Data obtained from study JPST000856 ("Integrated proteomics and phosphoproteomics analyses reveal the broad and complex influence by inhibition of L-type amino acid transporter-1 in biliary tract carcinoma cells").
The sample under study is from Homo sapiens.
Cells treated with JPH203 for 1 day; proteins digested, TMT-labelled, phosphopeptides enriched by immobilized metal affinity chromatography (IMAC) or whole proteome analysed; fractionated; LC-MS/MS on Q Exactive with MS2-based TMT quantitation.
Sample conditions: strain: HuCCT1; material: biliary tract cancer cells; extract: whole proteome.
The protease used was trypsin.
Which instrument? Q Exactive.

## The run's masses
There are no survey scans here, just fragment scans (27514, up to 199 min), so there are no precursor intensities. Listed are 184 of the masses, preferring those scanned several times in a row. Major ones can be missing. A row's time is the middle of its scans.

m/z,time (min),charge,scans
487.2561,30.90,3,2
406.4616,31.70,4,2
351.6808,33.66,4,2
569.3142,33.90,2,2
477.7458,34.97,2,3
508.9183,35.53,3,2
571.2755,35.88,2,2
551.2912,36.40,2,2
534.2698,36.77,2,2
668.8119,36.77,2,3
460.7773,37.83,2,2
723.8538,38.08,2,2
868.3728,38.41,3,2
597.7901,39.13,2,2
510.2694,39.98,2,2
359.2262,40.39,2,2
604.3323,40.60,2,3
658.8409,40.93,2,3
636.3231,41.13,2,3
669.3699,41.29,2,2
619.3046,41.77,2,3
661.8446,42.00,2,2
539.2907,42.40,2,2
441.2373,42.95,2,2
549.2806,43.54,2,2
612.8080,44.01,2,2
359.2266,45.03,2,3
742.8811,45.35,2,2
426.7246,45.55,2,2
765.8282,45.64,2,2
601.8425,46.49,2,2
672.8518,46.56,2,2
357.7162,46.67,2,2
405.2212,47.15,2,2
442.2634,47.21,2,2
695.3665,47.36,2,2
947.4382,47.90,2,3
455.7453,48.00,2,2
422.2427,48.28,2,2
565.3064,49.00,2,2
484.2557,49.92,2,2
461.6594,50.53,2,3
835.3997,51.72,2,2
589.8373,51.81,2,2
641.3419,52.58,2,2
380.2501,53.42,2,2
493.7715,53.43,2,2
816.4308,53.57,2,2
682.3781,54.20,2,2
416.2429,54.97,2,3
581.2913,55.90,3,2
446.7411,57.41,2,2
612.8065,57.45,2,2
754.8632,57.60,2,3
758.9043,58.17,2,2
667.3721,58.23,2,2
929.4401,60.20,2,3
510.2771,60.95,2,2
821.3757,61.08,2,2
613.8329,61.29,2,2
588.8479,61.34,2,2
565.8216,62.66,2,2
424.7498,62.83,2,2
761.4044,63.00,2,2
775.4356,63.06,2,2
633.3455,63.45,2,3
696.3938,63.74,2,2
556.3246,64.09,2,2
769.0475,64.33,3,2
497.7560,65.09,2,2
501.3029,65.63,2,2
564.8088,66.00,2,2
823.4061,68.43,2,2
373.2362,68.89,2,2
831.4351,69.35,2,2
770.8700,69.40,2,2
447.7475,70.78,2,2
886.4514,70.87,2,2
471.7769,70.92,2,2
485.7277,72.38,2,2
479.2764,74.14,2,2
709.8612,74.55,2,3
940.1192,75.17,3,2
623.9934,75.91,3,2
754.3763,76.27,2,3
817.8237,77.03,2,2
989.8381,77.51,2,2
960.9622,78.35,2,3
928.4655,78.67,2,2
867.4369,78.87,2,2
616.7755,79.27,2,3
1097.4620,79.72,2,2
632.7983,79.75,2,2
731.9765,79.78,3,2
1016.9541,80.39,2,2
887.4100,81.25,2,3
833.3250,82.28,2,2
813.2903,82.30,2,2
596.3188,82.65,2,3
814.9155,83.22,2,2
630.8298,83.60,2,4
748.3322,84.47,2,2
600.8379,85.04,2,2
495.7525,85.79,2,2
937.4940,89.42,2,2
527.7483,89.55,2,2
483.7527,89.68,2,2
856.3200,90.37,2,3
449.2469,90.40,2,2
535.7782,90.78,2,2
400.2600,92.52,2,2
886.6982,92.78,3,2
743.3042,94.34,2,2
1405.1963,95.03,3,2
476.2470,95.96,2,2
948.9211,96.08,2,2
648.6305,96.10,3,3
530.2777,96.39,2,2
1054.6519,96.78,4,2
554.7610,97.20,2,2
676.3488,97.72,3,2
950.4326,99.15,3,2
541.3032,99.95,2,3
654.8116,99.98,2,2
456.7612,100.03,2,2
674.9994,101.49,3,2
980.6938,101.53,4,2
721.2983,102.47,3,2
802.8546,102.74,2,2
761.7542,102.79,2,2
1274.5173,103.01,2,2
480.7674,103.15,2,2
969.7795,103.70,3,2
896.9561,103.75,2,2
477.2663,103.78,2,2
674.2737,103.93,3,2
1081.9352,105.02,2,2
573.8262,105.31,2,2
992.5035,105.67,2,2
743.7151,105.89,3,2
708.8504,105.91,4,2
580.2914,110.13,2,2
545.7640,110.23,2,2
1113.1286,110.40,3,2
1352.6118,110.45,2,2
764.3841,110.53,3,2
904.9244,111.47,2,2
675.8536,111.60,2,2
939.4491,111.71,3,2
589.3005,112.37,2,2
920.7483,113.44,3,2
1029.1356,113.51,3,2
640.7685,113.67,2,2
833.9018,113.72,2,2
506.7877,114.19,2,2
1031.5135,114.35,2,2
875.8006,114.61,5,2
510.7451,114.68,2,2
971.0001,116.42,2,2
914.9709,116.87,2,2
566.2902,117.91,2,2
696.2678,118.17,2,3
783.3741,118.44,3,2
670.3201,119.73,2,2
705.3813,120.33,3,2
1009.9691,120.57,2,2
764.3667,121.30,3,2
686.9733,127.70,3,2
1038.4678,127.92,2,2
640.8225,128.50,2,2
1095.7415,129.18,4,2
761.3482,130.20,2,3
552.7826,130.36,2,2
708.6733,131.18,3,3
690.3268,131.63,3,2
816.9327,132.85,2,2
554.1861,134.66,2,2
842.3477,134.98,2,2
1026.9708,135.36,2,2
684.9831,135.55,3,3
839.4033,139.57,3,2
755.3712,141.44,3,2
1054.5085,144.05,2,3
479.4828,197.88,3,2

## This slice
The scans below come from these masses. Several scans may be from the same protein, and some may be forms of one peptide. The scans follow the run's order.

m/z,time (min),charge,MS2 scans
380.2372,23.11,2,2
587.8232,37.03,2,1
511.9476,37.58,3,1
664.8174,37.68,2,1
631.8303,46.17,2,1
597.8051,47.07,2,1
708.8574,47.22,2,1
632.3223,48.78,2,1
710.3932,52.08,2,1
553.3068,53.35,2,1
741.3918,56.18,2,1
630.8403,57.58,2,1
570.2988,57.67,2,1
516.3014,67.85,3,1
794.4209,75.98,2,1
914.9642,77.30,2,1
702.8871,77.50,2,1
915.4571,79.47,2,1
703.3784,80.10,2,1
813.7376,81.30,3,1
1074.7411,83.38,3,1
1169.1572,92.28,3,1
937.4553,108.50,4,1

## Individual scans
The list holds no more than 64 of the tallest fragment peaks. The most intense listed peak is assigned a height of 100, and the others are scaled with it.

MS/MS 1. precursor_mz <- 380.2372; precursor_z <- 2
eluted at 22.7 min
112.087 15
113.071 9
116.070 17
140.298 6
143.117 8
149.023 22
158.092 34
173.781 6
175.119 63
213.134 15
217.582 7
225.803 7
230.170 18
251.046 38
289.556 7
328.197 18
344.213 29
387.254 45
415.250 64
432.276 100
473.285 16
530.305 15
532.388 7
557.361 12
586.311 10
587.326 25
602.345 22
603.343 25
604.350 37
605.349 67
Candidate peptides: no reliable match

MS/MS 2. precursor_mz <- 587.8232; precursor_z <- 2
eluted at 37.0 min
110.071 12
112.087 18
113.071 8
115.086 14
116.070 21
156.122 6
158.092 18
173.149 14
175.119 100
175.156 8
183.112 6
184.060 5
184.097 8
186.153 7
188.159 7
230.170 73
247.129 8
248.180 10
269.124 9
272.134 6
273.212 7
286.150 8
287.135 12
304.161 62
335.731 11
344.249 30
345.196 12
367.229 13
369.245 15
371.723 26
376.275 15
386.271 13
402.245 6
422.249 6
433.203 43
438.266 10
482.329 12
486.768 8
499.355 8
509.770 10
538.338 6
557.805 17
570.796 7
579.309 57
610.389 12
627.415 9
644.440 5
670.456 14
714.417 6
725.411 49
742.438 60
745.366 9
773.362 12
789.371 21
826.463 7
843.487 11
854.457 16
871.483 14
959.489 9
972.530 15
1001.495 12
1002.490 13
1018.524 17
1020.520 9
Candidate peptides:
1. (tmt)-RLQDEER - 99%
Protein: Protein PRRC2C (PRRC2C, Q9Y520) (or a close relative)
Peak labels:
175.119,y1 +R
304.161,y2 +E
433.203,y3 +E
789.371,y6 +LQD
386.271,b1 +(tmt)-R
499.355,b2 +L
627.415,b3 +Q
742.438,b4 +D
371.723,b4++
871.483,b5 +E
158.092,y1-NH3
286.150,y2-H2O
287.135,y2-NH3
482.329,b2-NH3
610.389,b3-NH3
725.411,b4-NH3
854.457,b5-NH3
843.487,a5
579.309,precursor-NH3++
112.087,immonium R-NH3
230.170,tag ion

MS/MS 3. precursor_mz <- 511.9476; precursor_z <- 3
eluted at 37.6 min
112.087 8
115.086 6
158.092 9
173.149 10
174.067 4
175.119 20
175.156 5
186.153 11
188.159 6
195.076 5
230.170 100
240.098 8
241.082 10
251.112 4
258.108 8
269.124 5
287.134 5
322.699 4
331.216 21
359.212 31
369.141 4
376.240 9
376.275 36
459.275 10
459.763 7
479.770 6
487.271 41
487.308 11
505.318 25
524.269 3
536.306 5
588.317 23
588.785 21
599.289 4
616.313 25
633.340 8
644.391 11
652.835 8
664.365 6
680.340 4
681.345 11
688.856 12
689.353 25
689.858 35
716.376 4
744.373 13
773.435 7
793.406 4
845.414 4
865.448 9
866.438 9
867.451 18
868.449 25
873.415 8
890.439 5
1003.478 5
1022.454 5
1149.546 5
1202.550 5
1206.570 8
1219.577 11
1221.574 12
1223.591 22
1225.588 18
Candidate peptides:
1. (tmt)-EQEQEREK(tmt) - 99%
Protein: Protein PRRC2C (PRRC2C, Q9Y520)
Peak labels:
376.275,y1 +K(tmt)
505.318,y2 +E
331.216,y3++ +R
459.763,y5++ +QE
588.317,y7++ +QE
359.212,b1 +(tmt)-E
487.271,b2 +Q
616.313,b3 +E
744.373,b4 +Q
873.415,b5 +E
487.308,y2-H2O
644.391,y3-NH3
322.699,y3-NH3++
773.435,y4-NH3
599.289,b3-NH3
459.275,a2
716.376,a4
845.414,a5
112.087,immonium R-NH3
230.170,tag ion

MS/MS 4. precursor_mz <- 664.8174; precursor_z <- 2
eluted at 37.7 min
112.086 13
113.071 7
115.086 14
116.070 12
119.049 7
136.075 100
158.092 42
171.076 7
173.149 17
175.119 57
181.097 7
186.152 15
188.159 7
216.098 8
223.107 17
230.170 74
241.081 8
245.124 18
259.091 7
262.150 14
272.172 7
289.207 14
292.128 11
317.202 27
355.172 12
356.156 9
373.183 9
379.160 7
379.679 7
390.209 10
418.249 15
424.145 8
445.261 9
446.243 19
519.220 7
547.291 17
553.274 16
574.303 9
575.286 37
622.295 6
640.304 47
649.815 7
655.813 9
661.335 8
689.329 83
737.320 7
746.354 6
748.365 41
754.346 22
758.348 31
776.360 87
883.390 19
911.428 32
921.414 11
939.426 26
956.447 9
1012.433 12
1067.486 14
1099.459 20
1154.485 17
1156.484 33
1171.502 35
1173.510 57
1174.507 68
Candidate peptides:
1. (tmt)-SQ(deam)ENSYQSR - 99%
Protein: Laminin subunit gamma-2 (LAMC2, Q13753)
Peak labels:
175.119,y1 +R
262.150,y2 +S
390.209,y3 +Q
553.274,y4 +Y
640.304,y5 +S
754.346,y6 +N
883.390,y7 +E
1012.433,y8 +Q(deam)
317.202,b1 +(tmt)-S
446.243,b2 +Q(deam)
575.286,b3 +E
689.329,b4 +N
776.360,b5 +S
939.426,b6 +Y
1067.486,b7 +Q
158.092,y1-NH3
245.124,y2-NH3
373.183,y3-NH3
622.295,y5-H2O
737.320,y6-NH3
758.348,b5-H2O
921.414,b6-H2O
289.207,a1
418.249,a2
547.291,a3
661.335,a4
748.365,a5
911.428,a6
655.813,precursor-H2O++
216.098,int. QS
241.081,int. Q(deam)E-H2O
259.091,int. Q(deam)E
292.128,int. YQ
379.160,int. SYQ
112.086,immonium R-NH3
136.075,immonium Y
230.170,tag ion

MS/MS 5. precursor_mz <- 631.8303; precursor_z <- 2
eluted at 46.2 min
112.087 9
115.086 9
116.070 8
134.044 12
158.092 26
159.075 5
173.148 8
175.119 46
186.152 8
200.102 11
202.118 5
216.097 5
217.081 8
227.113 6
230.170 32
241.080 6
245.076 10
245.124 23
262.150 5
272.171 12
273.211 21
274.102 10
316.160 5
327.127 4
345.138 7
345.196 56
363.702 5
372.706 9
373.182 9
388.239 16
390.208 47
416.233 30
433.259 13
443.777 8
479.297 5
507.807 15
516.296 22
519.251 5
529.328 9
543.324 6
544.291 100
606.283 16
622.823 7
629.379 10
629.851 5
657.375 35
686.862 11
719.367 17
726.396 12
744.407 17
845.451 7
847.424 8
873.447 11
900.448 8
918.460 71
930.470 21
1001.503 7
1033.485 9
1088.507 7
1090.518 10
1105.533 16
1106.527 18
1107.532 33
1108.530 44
Candidate peptides:
1. (tmt)-DAQISEGASR - 99%
Protein: Laminin subunit gamma-2 (LAMC2, Q13753)
Peak labels:
175.119,y1 +R
262.150,y2 +S
390.208,y4 +GA
519.251,y5 +E
606.283,y6 +S
719.367,y7 +I
847.424,y8 +Q
918.460,y9 +A
345.196,b1 +(tmt)-D
416.233,b2 +A
544.291,b3 +Q
657.375,b4 +I
744.407,b5 +S
873.447,b6 +E
930.470,b7 +G
1001.503,b8 +A
158.092,y1-NH3
245.124,y2-NH3
316.160,y3-NH3
373.182,y4-NH3
900.448,y9-H2O
726.396,b5-H2O
388.239,a2
516.296,a3
629.379,a4
845.451,a6
622.823,precursor-H2O++
159.075,int. AS
200.102,int. AQ
216.097,int. GAS
217.081,int. SE
274.102,int. SEG
345.138,int. SEGA
112.087,immonium R-NH3
230.170,tag ion

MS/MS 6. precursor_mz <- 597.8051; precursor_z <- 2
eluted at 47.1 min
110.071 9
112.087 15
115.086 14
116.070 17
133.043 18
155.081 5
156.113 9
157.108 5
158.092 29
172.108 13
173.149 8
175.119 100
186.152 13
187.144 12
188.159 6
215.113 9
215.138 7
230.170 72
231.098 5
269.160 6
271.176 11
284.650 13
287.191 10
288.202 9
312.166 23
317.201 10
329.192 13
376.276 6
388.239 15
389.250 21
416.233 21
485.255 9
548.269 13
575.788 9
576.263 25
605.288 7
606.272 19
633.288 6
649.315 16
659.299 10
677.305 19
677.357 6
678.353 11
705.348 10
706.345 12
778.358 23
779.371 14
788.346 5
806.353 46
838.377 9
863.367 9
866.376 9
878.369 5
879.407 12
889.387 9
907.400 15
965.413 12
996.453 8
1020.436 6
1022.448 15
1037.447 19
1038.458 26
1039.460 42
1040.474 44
Candidate peptides:
1. (tmt)-GEC(cam)TETLR - 99%
Protein: Macoilin (MACO1, Q8N5G2)
Peak labels:
175.119,y1 +R
288.202,y2 +L
389.250,y3 +T
779.371,y6 +C(cam)TE
287.191,b1 +(tmt)-G
416.233,b2 +E
576.263,b3 +C(cam)
677.305,b4 +T
806.353,b5 +E
907.400,b6 +T
157.108,y1-H2O
158.092,y1-NH3
271.176,y2-NH3
659.299,b4-H2O
788.346,b5-H2O
889.387,b6-H2O
388.239,a2
548.269,a3
649.315,a4
778.358,a5
879.407,a6
112.087,immonium R-NH3
133.043,immonium C(cam)
230.170,tag ion

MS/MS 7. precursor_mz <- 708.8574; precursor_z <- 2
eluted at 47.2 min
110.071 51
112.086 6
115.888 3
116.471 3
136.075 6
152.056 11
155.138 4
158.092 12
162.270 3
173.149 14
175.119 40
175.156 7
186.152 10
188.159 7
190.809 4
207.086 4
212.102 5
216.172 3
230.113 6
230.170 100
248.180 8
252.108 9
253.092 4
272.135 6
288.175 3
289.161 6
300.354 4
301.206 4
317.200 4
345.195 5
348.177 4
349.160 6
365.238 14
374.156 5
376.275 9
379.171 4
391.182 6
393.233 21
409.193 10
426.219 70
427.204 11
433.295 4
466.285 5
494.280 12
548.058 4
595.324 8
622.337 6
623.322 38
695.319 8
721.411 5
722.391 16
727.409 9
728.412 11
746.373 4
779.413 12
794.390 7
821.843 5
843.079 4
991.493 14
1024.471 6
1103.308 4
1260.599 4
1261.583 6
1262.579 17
Candidate peptides:
1. (tmt)-YTQ(deam)VGPDHNR - 99%
Protein: ATP-dependent RNA helicase A (DHX9, Q08211)
Peak labels:
175.119,y1 +R
289.161,y2 +N
426.219,y3 +H
695.319,y6 +GPD
794.390,y7 +V
1024.471,y9 +TQ(deam)
393.233,b1 +(tmt)-Y
494.280,b2 +T
623.322,b3 +Q(deam)
722.391,b4 +V
779.413,b5 +G
991.493,b7 +PD
158.092,y1-NH3
272.135,y2-NH3
409.193,y3-NH3
365.238,a1
466.285,a2
595.324,a3
252.108,int. HN
253.092,int. DH
110.071,immonium H
112.086,immonium R-NH3
136.075,immonium Y
230.170,tag ion

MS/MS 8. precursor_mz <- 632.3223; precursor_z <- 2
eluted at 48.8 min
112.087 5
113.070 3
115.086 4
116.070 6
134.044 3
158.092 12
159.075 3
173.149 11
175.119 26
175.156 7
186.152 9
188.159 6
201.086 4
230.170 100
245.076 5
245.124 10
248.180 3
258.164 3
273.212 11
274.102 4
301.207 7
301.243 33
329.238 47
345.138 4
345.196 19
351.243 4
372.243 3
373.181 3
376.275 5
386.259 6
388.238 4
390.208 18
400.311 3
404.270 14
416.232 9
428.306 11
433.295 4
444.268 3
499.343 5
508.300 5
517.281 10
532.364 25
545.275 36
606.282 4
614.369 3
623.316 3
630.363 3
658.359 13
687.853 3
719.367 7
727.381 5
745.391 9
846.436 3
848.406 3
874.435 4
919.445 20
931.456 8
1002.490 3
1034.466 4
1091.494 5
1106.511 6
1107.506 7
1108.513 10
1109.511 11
Relative to scan 5, this peptide measures about 0.98 Da heavier. Recurring here: that scan's b1, b2, y1, y4, y6 and y7. Moved by the same mass: scan 5's b3 to 545.275, b4 to 658.359, b5 to 745.391, b6 to 874.435, b7 to 931.456.
Candidate peptides:
1. (tmt)-DAQ(deam)ISEGASR - 99%
Protein: Laminin subunit gamma-2 (LAMC2, Q13753)
Peak labels:
175.119,y1 +R
390.208,y4 +GAS
606.282,y6 +SE
719.367,y7 +I
848.406,y8 +Q(deam)
919.445,y9 +A
345.196,b1 +(tmt)-D
416.232,b2 +A
545.275,b3 +Q(deam)
658.359,b4 +I
745.391,b5 +S
874.435,b6 +E
931.456,b7 +G
1002.490,b8 +A
158.092,y1-NH3
245.124,y2-NH3
373.181,y4-NH3
727.381,b5-H2O
388.238,a2
517.281,a3
630.363,a4
846.436,a6
623.316,precursor-H2O++
274.102,int. SEG
345.138,int. SEGA
112.087,immonium R-NH3
230.170,tag ion

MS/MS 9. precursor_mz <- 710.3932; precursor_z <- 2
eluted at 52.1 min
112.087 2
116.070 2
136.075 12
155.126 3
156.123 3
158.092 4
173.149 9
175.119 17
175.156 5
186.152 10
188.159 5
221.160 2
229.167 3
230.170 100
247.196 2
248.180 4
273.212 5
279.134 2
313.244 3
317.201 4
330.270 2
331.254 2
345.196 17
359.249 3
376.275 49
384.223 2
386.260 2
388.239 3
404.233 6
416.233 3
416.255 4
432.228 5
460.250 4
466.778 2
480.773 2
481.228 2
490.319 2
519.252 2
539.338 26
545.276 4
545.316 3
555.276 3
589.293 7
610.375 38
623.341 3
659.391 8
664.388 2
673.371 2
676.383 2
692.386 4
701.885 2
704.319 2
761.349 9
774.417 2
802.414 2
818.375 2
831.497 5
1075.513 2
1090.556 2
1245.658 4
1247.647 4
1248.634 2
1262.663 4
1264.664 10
Candidate peptides:
1. (tmt)-K(tmt)EDELGDR - 90%
Protein: Interleukin-18 (IL18, Q14116)
Peak labels:
175.119,y1 +R
460.250,y4 +LGD
589.293,y5 +E
704.319,y6 +D
831.497,b3 +(tmt)-K(tmt)ED
480.773,b4++ +E
1245.658,b7 +LGD
623.341,b7++
158.092,y1-NH3
701.885,precursor-NH3++
112.087,immonium R-NH3
230.170,tag ion

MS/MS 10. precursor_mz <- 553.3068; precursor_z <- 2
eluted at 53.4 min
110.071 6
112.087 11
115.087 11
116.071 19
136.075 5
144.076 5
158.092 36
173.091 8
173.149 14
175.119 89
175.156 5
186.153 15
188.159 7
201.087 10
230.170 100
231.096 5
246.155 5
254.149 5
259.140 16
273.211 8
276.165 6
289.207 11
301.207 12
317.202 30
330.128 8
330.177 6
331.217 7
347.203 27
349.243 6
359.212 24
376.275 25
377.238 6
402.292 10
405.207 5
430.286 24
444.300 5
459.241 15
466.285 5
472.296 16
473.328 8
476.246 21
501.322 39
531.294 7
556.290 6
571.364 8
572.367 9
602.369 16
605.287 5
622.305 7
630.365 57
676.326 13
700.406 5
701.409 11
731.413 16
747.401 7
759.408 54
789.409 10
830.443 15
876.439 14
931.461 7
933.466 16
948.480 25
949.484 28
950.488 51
Candidate peptides:
1. (tmt)-SLAQ(deam)EATR - 99%
Protein: Laminin subunit gamma-2 (LAMC2, Q13753)
Peak labels:
175.119,y1 +R
276.165,y2 +T
347.203,y3 +A
476.246,y4 +E
605.287,y5 +Q(deam)
676.326,y6 +A
789.409,y7 +L
317.202,b1 +(tmt)-S
430.286,b2 +L
501.322,b3 +A
630.365,b4 +Q(deam)
759.408,b5 +E
830.443,b6 +A
158.092,y1-NH3
259.140,y2-NH3
330.177,y3-NH3
289.207,a1
402.292,a2
473.328,a3
602.369,a4
731.413,a5
173.091,int. AT
201.087,int. AQ(deam)
330.128,int. AQ(deam)E
112.087,immonium R-NH3
230.170,tag ion

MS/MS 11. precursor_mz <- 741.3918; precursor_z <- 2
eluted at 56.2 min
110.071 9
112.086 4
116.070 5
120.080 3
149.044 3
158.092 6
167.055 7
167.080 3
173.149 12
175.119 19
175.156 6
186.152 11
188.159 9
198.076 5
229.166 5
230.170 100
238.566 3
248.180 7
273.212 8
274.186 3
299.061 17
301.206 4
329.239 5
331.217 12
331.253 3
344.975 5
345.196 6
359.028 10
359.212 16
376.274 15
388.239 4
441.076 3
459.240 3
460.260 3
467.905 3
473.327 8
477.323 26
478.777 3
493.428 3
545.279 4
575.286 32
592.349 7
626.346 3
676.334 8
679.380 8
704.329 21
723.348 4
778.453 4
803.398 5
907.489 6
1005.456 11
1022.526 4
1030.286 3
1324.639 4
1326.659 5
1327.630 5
Candidate peptides:
1. (tmt)-ETDEVSN(deam)TK(tmt) - 99%
Protein: Protein PRRC2C (PRRC2C, Q9Y520)
Peak labels:
376.274,y1 +K(tmt)
477.323,y2 +T
592.349,y3 +N(deam)
679.380,y4 +S
778.453,y5 +V
907.489,y6 +E
1022.526,y7 +D
359.212,b1 +(tmt)-E
460.260,b2 +T
575.286,b3 +D
704.329,b4 +E
803.398,b5 +V
1005.456,b7 +SN(deam)
331.217,a1
676.334,a4
230.170,tag ion

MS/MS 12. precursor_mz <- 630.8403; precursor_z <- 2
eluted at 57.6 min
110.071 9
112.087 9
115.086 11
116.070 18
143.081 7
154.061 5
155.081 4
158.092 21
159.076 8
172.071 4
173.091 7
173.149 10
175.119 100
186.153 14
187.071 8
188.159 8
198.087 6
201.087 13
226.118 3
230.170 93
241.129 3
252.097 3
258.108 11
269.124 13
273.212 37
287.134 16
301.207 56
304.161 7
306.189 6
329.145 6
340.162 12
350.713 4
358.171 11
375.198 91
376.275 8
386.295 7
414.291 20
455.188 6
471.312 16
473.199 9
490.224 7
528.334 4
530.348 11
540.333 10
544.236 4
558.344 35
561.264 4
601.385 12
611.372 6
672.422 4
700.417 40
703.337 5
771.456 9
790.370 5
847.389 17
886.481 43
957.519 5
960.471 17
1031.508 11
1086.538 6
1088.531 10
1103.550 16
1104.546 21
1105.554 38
Candidate peptides:
1. (tmt)-ALGSAAADAQ(deam)R - 99%
Protein: Laminin subunit gamma-2 (LAMC2, Q13753)
Peak labels:
175.119,y1 +R
304.161,y2 +Q(deam)
375.198,y3 +A
490.224,y4 +D
561.264,y5 +A
703.337,y7 +AA
790.370,y8 +S
847.389,y9 +G
960.471,y10 +L
301.207,b1 +(tmt)-A
414.291,b2 +L
471.312,b3 +G
558.344,b4 +S
700.417,b6 +AA
771.456,b7 +A
886.481,b8 +D
957.519,b9 +A
158.092,y1-NH3
287.134,y2-NH3
358.171,y3-NH3
473.199,y4-NH3
544.236,y5-NH3
540.333,b4-H2O
611.372,b5-H2O
273.212,a1
386.295,a2
530.348,a4
672.422,a6
115.086,int. AA-CO
143.081,int. AA
159.076,int. SA
173.091,int. AQ(deam)-CO
187.071,int. AD
201.087,int. AQ(deam)
258.108,int. AAD
329.145,int. AAAD
112.087,immonium R-NH3
230.170,tag ion

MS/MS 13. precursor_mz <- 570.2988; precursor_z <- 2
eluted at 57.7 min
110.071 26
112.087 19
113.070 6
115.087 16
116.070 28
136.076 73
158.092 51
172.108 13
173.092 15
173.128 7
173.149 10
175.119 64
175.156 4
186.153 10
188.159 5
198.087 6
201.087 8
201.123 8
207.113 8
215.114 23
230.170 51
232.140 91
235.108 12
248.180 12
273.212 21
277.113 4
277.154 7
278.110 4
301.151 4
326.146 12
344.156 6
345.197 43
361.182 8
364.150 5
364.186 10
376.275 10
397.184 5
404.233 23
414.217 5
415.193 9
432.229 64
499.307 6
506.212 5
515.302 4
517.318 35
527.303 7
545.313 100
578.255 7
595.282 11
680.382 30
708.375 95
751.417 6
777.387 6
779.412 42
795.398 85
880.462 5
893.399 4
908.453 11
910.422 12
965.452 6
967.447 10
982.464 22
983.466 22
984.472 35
Candidate peptides:
1. (tmt)-DSLYAQ(deam)GR - 99%
Protein: Ribosomal protein eL42-like (RPL36AL, Q969Q0)
Peak labels:
175.119,y1 +R
232.140,y2 +G
361.182,y3 +Q(deam)
595.282,y5 +YA
795.398,y7 +SL
345.197,b1 +(tmt)-D
432.229,b2 +S
545.313,b3 +L
708.375,b4 +Y
779.412,b5 +A
908.453,b6 +Q(deam)
158.092,y1-NH3
215.114,y2-NH3
344.156,y3-NH3
415.193,y4-NH3
578.255,y5-NH3
777.387,y7-H2O
414.217,b2-H2O
527.303,b3-H2O
404.233,a2
517.318,a3
680.382,a4
751.417,a5
880.462,a6
173.092,int. AQ(deam)-CO
173.128,int. SL-CO
201.087,int. AQ(deam)
201.123,int. SL
207.113,int. YA-CO
235.108,int. YA
277.154,int. LY
364.150,int. YAQ(deam)
364.186,int. SLY
112.087,immonium R-NH3
136.076,immonium Y
230.170,tag ion

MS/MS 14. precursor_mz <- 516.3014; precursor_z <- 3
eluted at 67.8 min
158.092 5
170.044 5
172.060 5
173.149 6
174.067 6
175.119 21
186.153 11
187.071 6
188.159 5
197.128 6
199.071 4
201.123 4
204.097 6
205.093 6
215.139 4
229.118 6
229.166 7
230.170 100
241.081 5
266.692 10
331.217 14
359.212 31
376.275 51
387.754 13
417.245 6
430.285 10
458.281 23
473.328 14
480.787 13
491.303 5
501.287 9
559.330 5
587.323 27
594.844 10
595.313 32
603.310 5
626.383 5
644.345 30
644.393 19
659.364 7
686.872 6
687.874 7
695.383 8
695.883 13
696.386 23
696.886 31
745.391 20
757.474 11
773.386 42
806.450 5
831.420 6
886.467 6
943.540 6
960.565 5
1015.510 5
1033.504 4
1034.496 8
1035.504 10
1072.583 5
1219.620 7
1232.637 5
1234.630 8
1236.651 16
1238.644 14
Candidate peptides:
1. (tmt)-EVEGELERK(tmt) - 99%
Protein: Laminin subunit gamma-2 (LAMC2, Q13753)
Peak labels:
376.275,y1 +K(tmt)
266.692,y2++ +R
387.754,y4++ +LE
960.565,y6 +GE
480.787,y6++
594.844,y8++ +VE
359.212,b1 +(tmt)-E
458.281,b2 +V
587.323,b3 +E
644.345,b4 +G
773.386,b5 +E
886.467,b6 +L
1015.510,b7 +E
644.393,y3-NH3
757.474,y4-NH3
943.540,y6-NH3
1072.583,y7-NH3
430.285,a2
559.330,a3
745.391,a5
187.071,int. EG
201.123,int. VE-CO
229.118,int. VE
230.170,tag ion

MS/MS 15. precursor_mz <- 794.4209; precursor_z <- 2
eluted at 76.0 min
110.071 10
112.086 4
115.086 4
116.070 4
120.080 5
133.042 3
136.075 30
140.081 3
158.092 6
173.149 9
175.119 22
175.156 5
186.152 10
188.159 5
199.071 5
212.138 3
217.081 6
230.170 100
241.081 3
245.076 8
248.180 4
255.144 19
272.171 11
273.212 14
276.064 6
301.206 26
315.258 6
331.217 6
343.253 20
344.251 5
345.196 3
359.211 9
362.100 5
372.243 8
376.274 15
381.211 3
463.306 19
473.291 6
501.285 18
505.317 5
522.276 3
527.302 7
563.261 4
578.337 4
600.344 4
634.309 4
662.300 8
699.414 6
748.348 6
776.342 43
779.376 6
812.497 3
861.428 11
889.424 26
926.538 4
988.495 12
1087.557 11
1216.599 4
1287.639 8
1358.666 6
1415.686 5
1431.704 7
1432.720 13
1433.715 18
Candidate peptides:
1. (tmt)-AAEC(cam)N(deam)IVVTQPR - 40%
Protein: ATP-dependent RNA helicase A (DHX9, Q08211), if the peptide is right
Peak labels:
175.119,y1 +R
272.171,y2 +P
600.344,y5 +VTQ
699.414,y6 +V
812.497,y7 +I
1216.599,y10 +EC(cam)N(deam)
1287.639,y11 +A
301.206,b1 +(tmt)-A
372.243,b2 +A
501.285,b3 +E
776.342,b5 +C(cam)N(deam)
889.424,b6 +I
988.495,b7 +V
1087.557,b8 +V
158.092,y1-NH3
255.144,y2-NH3
273.212,a1
344.251,a2
473.291,a3
748.348,a5
861.428,a6
112.086,immonium R-NH3
133.042,immonium C(cam)
230.170,tag ion

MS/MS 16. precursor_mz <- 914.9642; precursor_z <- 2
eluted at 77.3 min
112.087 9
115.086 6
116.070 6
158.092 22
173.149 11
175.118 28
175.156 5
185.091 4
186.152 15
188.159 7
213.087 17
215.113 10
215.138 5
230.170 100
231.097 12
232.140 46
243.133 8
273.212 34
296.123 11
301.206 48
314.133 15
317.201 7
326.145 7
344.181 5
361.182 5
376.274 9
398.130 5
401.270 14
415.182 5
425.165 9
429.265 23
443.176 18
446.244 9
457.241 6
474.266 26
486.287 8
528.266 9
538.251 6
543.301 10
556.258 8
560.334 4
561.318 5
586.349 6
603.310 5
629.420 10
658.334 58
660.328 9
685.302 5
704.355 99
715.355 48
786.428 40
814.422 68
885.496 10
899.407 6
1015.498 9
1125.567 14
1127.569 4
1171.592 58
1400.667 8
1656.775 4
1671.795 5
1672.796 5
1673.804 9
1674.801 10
Candidate peptides:
1. (tmt)-AQGGDGVVPDTELEGR - 99%
Protein: Laminin subunit gamma-2 (LAMC2, Q13753)
Peak labels:
175.118,y1 +R
232.140,y2 +G
361.182,y3 +E
474.266,y4 +L
603.310,y5 +E
704.355,y6 +T
1015.498,y9 +VPD
1171.592,y11 +GV
1400.667,y14 +GGD
301.206,b1 +(tmt)-A
429.265,b2 +Q
486.287,b3 +G
658.334,b5 +GD
715.355,b6 +G
814.422,b7 +V
1125.567,b10 +VPD
158.092,y1-NH3
215.113,y2-NH3
457.241,y4-NH3
899.407,y8-NH3
273.212,a1
401.270,a2
786.428,a7
185.091,int. PD-CO
213.087,int. PD
215.138,int. EL-CO
231.097,int. TE
243.133,int. EL
296.123,int. PDT-H2O
314.133,int. PDT
344.181,int. TEL
443.176,int. PDTE
556.258,int. PDTEL
685.302,int. PDTELE
112.087,immonium R-NH3
230.170,tag ion

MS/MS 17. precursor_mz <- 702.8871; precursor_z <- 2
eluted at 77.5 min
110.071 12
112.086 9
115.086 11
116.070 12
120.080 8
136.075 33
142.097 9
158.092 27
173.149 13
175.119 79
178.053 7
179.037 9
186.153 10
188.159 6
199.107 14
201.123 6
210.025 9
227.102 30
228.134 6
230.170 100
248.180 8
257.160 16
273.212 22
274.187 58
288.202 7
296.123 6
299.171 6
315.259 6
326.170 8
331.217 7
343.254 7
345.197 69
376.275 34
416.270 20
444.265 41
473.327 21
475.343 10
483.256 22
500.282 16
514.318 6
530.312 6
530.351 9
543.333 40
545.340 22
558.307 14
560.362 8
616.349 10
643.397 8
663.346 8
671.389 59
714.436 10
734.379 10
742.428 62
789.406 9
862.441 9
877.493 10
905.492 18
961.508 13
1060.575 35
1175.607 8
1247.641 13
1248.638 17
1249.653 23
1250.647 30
Candidate peptides:
1. (tmt)-DVVQAYPEVR - 99%
Protein: ATP-dependent RNA helicase A (DHX9, Q08211)
Peak labels:
175.119,y1 +R
274.187,y2 +V
500.282,y4 +PE
663.346,y5 +Y
734.379,y6 +A
862.441,y7 +Q
961.508,y8 +V
1060.575,y9 +V
345.197,b1 +(tmt)-D
444.265,b2 +V
543.333,b3 +V
671.389,b4 +Q
742.428,b5 +A
905.492,b6 +Y
158.092,y1-NH3
257.160,y2-NH3
483.256,y4-NH3
416.270,a2
643.397,a4
714.436,a5
877.493,a6
199.107,int. PE-CO
227.102,int. PE
228.134,int. VQ
299.171,int. VQA
326.170,int. PEV
112.086,immonium R-NH3
136.075,immonium Y
230.170,tag ion

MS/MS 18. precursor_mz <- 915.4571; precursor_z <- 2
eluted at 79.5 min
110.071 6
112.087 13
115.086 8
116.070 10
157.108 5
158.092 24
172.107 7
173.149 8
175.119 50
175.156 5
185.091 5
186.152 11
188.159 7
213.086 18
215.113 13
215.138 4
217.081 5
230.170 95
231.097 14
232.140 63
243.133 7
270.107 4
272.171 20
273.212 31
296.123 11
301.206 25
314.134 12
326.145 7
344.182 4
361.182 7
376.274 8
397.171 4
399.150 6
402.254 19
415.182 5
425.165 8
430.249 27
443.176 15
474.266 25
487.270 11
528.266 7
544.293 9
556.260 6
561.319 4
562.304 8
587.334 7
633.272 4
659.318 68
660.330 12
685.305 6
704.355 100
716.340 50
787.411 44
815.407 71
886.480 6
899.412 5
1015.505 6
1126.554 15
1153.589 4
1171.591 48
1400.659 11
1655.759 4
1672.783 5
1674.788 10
Against scan 16, the neutral mass is about 0.99 Da heavier. The peaks in common include that scan's y1, y2, y3, y4, y6, y9, y11 and y14. Shifted by that mass: that scan's b2 to 430.249, b3 to 487.270, b5 to 659.318, b6 to 716.340, b7 to 815.407.
Candidate peptides:
1. (tmt)-AQ(deam)GGDGVVPDTELEGR - 99%
Protein: Laminin subunit gamma-2 (LAMC2, Q13753)
Peak labels:
175.119,y1 +R
232.140,y2 +G
361.182,y3 +E
474.266,y4 +L
704.355,y6 +TE
1015.505,y9 +VPD
1171.591,y11 +GV
1400.659,y14 +GGD
301.206,b1 +(tmt)-A
430.249,b2 +Q(deam)
487.270,b3 +G
544.293,b4 +G
659.318,b5 +D
716.340,b6 +G
815.407,b7 +V
1126.554,b10 +VPD
157.108,y1-H2O
158.092,y1-NH3
215.113,y2-NH3
899.412,y8-NH3
1153.589,y11-H2O
273.212,a1
402.254,a2
787.411,a7
185.091,int. PD-CO
213.086,int. PD
215.138,int. EL-CO
217.081,int. DT
231.097,int. TE
243.133,int. EL
296.123,int. PDT-H2O
314.134,int. PDT
344.182,int. TEL
443.176,int. PDTE
556.260,int. PDTEL
685.305,int. PDTELE
112.087,immonium R-NH3
230.170,tag ion

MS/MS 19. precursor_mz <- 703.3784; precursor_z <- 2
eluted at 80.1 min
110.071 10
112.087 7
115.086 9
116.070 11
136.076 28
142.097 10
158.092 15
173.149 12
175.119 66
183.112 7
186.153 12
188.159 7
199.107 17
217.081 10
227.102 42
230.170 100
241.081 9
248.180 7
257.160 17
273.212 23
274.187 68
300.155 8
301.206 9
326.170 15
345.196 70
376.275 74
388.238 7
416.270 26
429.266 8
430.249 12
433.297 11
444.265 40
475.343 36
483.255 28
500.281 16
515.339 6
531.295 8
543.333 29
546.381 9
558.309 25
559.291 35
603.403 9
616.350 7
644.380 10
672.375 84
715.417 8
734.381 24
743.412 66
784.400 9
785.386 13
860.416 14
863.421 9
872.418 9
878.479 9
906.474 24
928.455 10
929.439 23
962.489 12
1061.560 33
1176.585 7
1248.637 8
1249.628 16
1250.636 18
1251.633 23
Relative to scan 17, this peptide measures about 0.98 Da heavier. Recurring here: scan 17's b1, b2, b3, y1, y2, y4 and y6. Shifted by that mass: that scan's b4 to 672.375, b5 to 743.412, b6 to 906.474, y7 to 863.421, y8 to 962.489.
Candidate peptides:
1. (tmt)-DVVQ(deam)AYPEVR - 99%
Protein: ATP-dependent RNA helicase A (DHX9, Q08211)
Peak labels:
175.119,y1 +R
274.187,y2 +V
500.281,y4 +PE
734.381,y6 +AY
863.421,y7 +Q(deam)
962.489,y8 +V
1061.560,y9 +V
345.196,b1 +(tmt)-D
444.265,b2 +V
543.333,b3 +V
672.375,b4 +Q(deam)
743.412,b5 +A
906.474,b6 +Y
158.092,y1-NH3
257.160,y2-NH3
483.255,y4-NH3
416.270,a2
515.339,a3
644.380,a4
715.417,a5
878.479,a6
199.107,int. PE-CO
227.102,int. PE
300.155,int. VQ(deam)A
326.170,int. PEV
112.087,immonium R-NH3
136.076,immonium Y
230.170,tag ion

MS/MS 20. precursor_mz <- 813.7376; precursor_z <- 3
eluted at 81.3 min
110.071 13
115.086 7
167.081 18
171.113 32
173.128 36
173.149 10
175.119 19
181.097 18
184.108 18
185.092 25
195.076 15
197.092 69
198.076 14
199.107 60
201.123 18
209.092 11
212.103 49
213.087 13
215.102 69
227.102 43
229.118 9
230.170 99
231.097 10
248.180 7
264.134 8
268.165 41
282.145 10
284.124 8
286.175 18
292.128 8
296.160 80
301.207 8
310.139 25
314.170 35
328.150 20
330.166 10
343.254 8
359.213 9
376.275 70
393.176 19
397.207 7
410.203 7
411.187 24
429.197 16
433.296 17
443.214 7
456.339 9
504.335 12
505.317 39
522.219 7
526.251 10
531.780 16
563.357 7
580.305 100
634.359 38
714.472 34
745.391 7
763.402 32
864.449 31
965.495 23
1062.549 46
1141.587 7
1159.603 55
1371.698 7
Candidate peptides:
1. (ac)-ATVEPETTPTPNPPTTEEEK(tmt) - 99%
Protein: Eukaryotic translation initiation factor 4E (EIF4E, P06730)
Peak labels:
376.275,y1 +K(tmt)
505.317,y2 +E
634.359,y3 +E
763.402,y4 +E
864.449,y5 +T
965.495,y6 +T
1062.549,y7 +P
531.780,y7++
1159.603,y8 +P
580.305,y8++
215.102,b2 +(ac)-AT
314.170,b3 +V
443.214,b4 +E
745.391,y4-H2O
1141.587,y8-H2O
197.092,b2-H2O
296.160,b3-H2O
286.175,a3
171.113,int. TP-CO
173.128,int. TV-CO
181.097,int. TP-H2O
184.108,int. PN-CO
199.107,int. TP
201.123,int. TV
209.092,int. EP-H2O
212.103,int. PN
213.087,int. ET-H2O
227.102,int. EP
229.118,int. VE
231.097,int. ET
310.139,int. PET-H2O
328.150,int. PET
330.166,int. TVE
397.207,int. TPTP
410.203,int. PTPN
429.197,int. PETT
526.251,int. PETTP
230.170,tag ion

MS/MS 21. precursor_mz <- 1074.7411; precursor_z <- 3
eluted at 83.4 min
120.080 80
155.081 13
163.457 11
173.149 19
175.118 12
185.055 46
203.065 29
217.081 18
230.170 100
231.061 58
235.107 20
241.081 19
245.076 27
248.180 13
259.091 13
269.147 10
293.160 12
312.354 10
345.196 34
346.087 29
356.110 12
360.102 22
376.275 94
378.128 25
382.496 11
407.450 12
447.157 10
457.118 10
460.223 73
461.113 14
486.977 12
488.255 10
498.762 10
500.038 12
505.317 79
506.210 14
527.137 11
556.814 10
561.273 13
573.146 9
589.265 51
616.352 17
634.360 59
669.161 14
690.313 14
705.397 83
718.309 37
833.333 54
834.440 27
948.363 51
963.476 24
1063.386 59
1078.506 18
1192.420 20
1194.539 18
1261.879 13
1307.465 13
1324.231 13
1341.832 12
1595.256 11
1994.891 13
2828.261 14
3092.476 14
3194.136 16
Candidate peptides: no confident match

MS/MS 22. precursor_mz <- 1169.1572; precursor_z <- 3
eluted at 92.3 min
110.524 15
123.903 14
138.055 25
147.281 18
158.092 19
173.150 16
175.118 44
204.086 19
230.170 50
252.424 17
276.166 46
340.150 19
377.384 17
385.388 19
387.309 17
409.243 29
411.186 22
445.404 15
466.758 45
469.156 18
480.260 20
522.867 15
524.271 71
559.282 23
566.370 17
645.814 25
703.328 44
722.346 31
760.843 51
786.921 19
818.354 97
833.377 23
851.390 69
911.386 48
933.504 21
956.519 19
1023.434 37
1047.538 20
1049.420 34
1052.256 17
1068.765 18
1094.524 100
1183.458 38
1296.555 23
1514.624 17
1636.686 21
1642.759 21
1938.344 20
Candidate peptides:
1. (tmt)-DK(tmt)DDDGGEDDDAN(deam)C(cam)N(deam)LIC(cam)GDEYGPETR - 70%
2. (tmt)-DK(tmt)DDDGGEDDDAN(deam)C(cam)NLIC(cam)GDEYGPETR isolated at M+1 - 25%
Protein: ATP-dependent RNA helicase A (DHX9, Q08211)
Peak labels for the first candidate:
175.118,y1 +R
276.166,y2 +T
559.282,y5 +GPE
722.346,y6 +Y
851.390,y7 +E
1023.434,y9 +GD
1183.458,y10 +C(cam)
1296.555,y11 +I
409.243,b3++ +(tmt)-DK(tmt)D
466.758,b4++ +D
1047.538,b5 +D
524.271,b5++
645.814,b8++ +GGE
703.328,b9++ +D
760.843,b10++ +D
818.354,b11++ +D
911.386,b13++ +AN(deam)
158.092,y1-NH3
833.377,y7-H2O
230.170,tag ion

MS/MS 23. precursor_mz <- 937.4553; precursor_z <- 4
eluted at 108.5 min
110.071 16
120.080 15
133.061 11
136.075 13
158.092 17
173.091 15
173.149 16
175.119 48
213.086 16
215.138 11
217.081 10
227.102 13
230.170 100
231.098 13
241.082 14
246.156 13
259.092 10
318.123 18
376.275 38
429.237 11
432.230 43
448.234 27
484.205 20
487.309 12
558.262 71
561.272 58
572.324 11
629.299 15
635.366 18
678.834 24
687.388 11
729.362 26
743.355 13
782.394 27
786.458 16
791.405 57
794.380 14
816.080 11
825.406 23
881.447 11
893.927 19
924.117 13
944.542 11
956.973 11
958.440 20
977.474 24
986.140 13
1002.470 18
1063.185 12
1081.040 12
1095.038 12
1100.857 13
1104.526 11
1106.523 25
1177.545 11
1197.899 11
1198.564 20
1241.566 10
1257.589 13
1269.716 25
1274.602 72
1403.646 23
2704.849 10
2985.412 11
Candidate peptides:
1. (tmt)-SDEPARDDAAVETAEEAK(tmt)EPAEADITELC(cam)R - 99%
Protein: Biogenesis of lysosome-related organelles complex 1 subunit 2 (BLOC1S2, Q6QNY1)
Peak labels:
175.119,y1 +R
448.234,y3 +LC(cam)
791.405,y6 +ITE
977.474,y8 +AD
1106.523,y9 +E
1177.545,y10 +A
1274.602,y11 +P
1403.646,y12 +E
1081.040,y17++
432.230,b2 +(tmt)-SD
561.272,b3 +E
729.362,b5 +PA
558.262,b8++ +RDD
1257.589,b10 +AA
629.299,b10++
678.834,b11++ +V
743.355,b12++ +E
958.440,b16++
924.117,b22+++
986.140,b24+++ +AD
158.092,y1-NH3
318.123,y2-NH3
173.091,int. TA
213.086,int. ET-H2O
215.138,int. IT
227.102,int. EP
231.098,int. ET
241.082,int. EE-H2O
259.092,int. EE
484.205,int. PAEAD
487.309,int. K(tmt)E
687.388,int. EEAK(tmt)
230.170,tag ion

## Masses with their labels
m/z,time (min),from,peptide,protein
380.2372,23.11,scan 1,unassigned,-
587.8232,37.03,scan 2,(tmt)-RLQDEER,PRRC2C (or a close relative)
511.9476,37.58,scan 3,(tmt)-EQEQEREK(tmt),PRRC2C
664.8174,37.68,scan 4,(tmt)-SQ(deam)ENSYQSR,LAMC2
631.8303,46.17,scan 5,(tmt)-DAQISEGASR,LAMC2
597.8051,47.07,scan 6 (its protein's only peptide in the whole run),(tmt)-GEC(cam)TETLR,MACO1 (rests on one peptide)
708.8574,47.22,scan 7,(tmt)-YTQ(deam)VGPDHNR,DHX9
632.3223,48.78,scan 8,(tmt)-DAQ(deam)ISEGASR,LAMC2
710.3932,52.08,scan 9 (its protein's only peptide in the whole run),(tmt)-K(tmt)EDELGDR,IL18 (rests on one peptide)
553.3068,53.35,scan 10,(tmt)-SLAQ(deam)EATR,LAMC2
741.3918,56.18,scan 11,(tmt)-ETDEVSN(deam)TK(tmt),PRRC2C
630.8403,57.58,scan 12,(tmt)-ALGSAAADAQ(deam)R,LAMC2
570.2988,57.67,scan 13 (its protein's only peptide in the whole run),(tmt)-DSLYAQ(deam)GR,RPL36AL (rests on one peptide)
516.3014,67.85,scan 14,(tmt)-EVEGELERK(tmt),LAMC2
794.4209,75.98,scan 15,(tmt)-AAEC(cam)N(deam)IVVTQPR (only a guess),"DHX9, if the peptide is right"
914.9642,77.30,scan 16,(tmt)-AQGGDGVVPDTELEGR,LAMC2
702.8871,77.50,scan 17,(tmt)-DVVQAYPEVR,DHX9
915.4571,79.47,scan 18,(tmt)-AQ(deam)GGDGVVPDTELEGR,LAMC2
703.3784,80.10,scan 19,(tmt)-DVVQ(deam)AYPEVR,DHX9
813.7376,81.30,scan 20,(ac)-ATVEPETTPTPNPPTTEEEK(tmt),EIF4E
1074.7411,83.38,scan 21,unassigned,-
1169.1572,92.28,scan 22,(tmt)-DK(tmt)DDDGGEDDDAN(deam)C(cam)N(deam)LIC(cam)GDEYGPETR (uncertain),DHX9
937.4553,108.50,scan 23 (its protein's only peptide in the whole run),(tmt)-SDEPARDDAAVETAEEAK(tmt)EPAEADITELC(cam)R,BLOC1S2 (rests on one peptide)

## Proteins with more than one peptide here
- Scans 2, 3 and 11: 3 peptides of Protein PRRC2C (PRRC2C, Q9Y520). These scans cover residues 366-374, 522-529 and 1692-1698 of its 2896 residues. 1 of the peptides could also come from a close relative.
- Scans 4, 5, 8, 10, 12, 14, 16 and 18: 6 peptides of Laminin subunit gamma-2 (LAMC2, Q13753). These scans cover residues 637-652, 666-675, 686-694, 756-763, 996-1006 and 1055-1063 of its 1193 residues.
- Scans 7, 17, 19 and 22: 3 peptides of ATP-dependent RNA helicase A (DHX9, Q08211). These scans cover residues 200-209, 529-538 and 595-621 of its 1270 residues. Scan 15 may belong here too.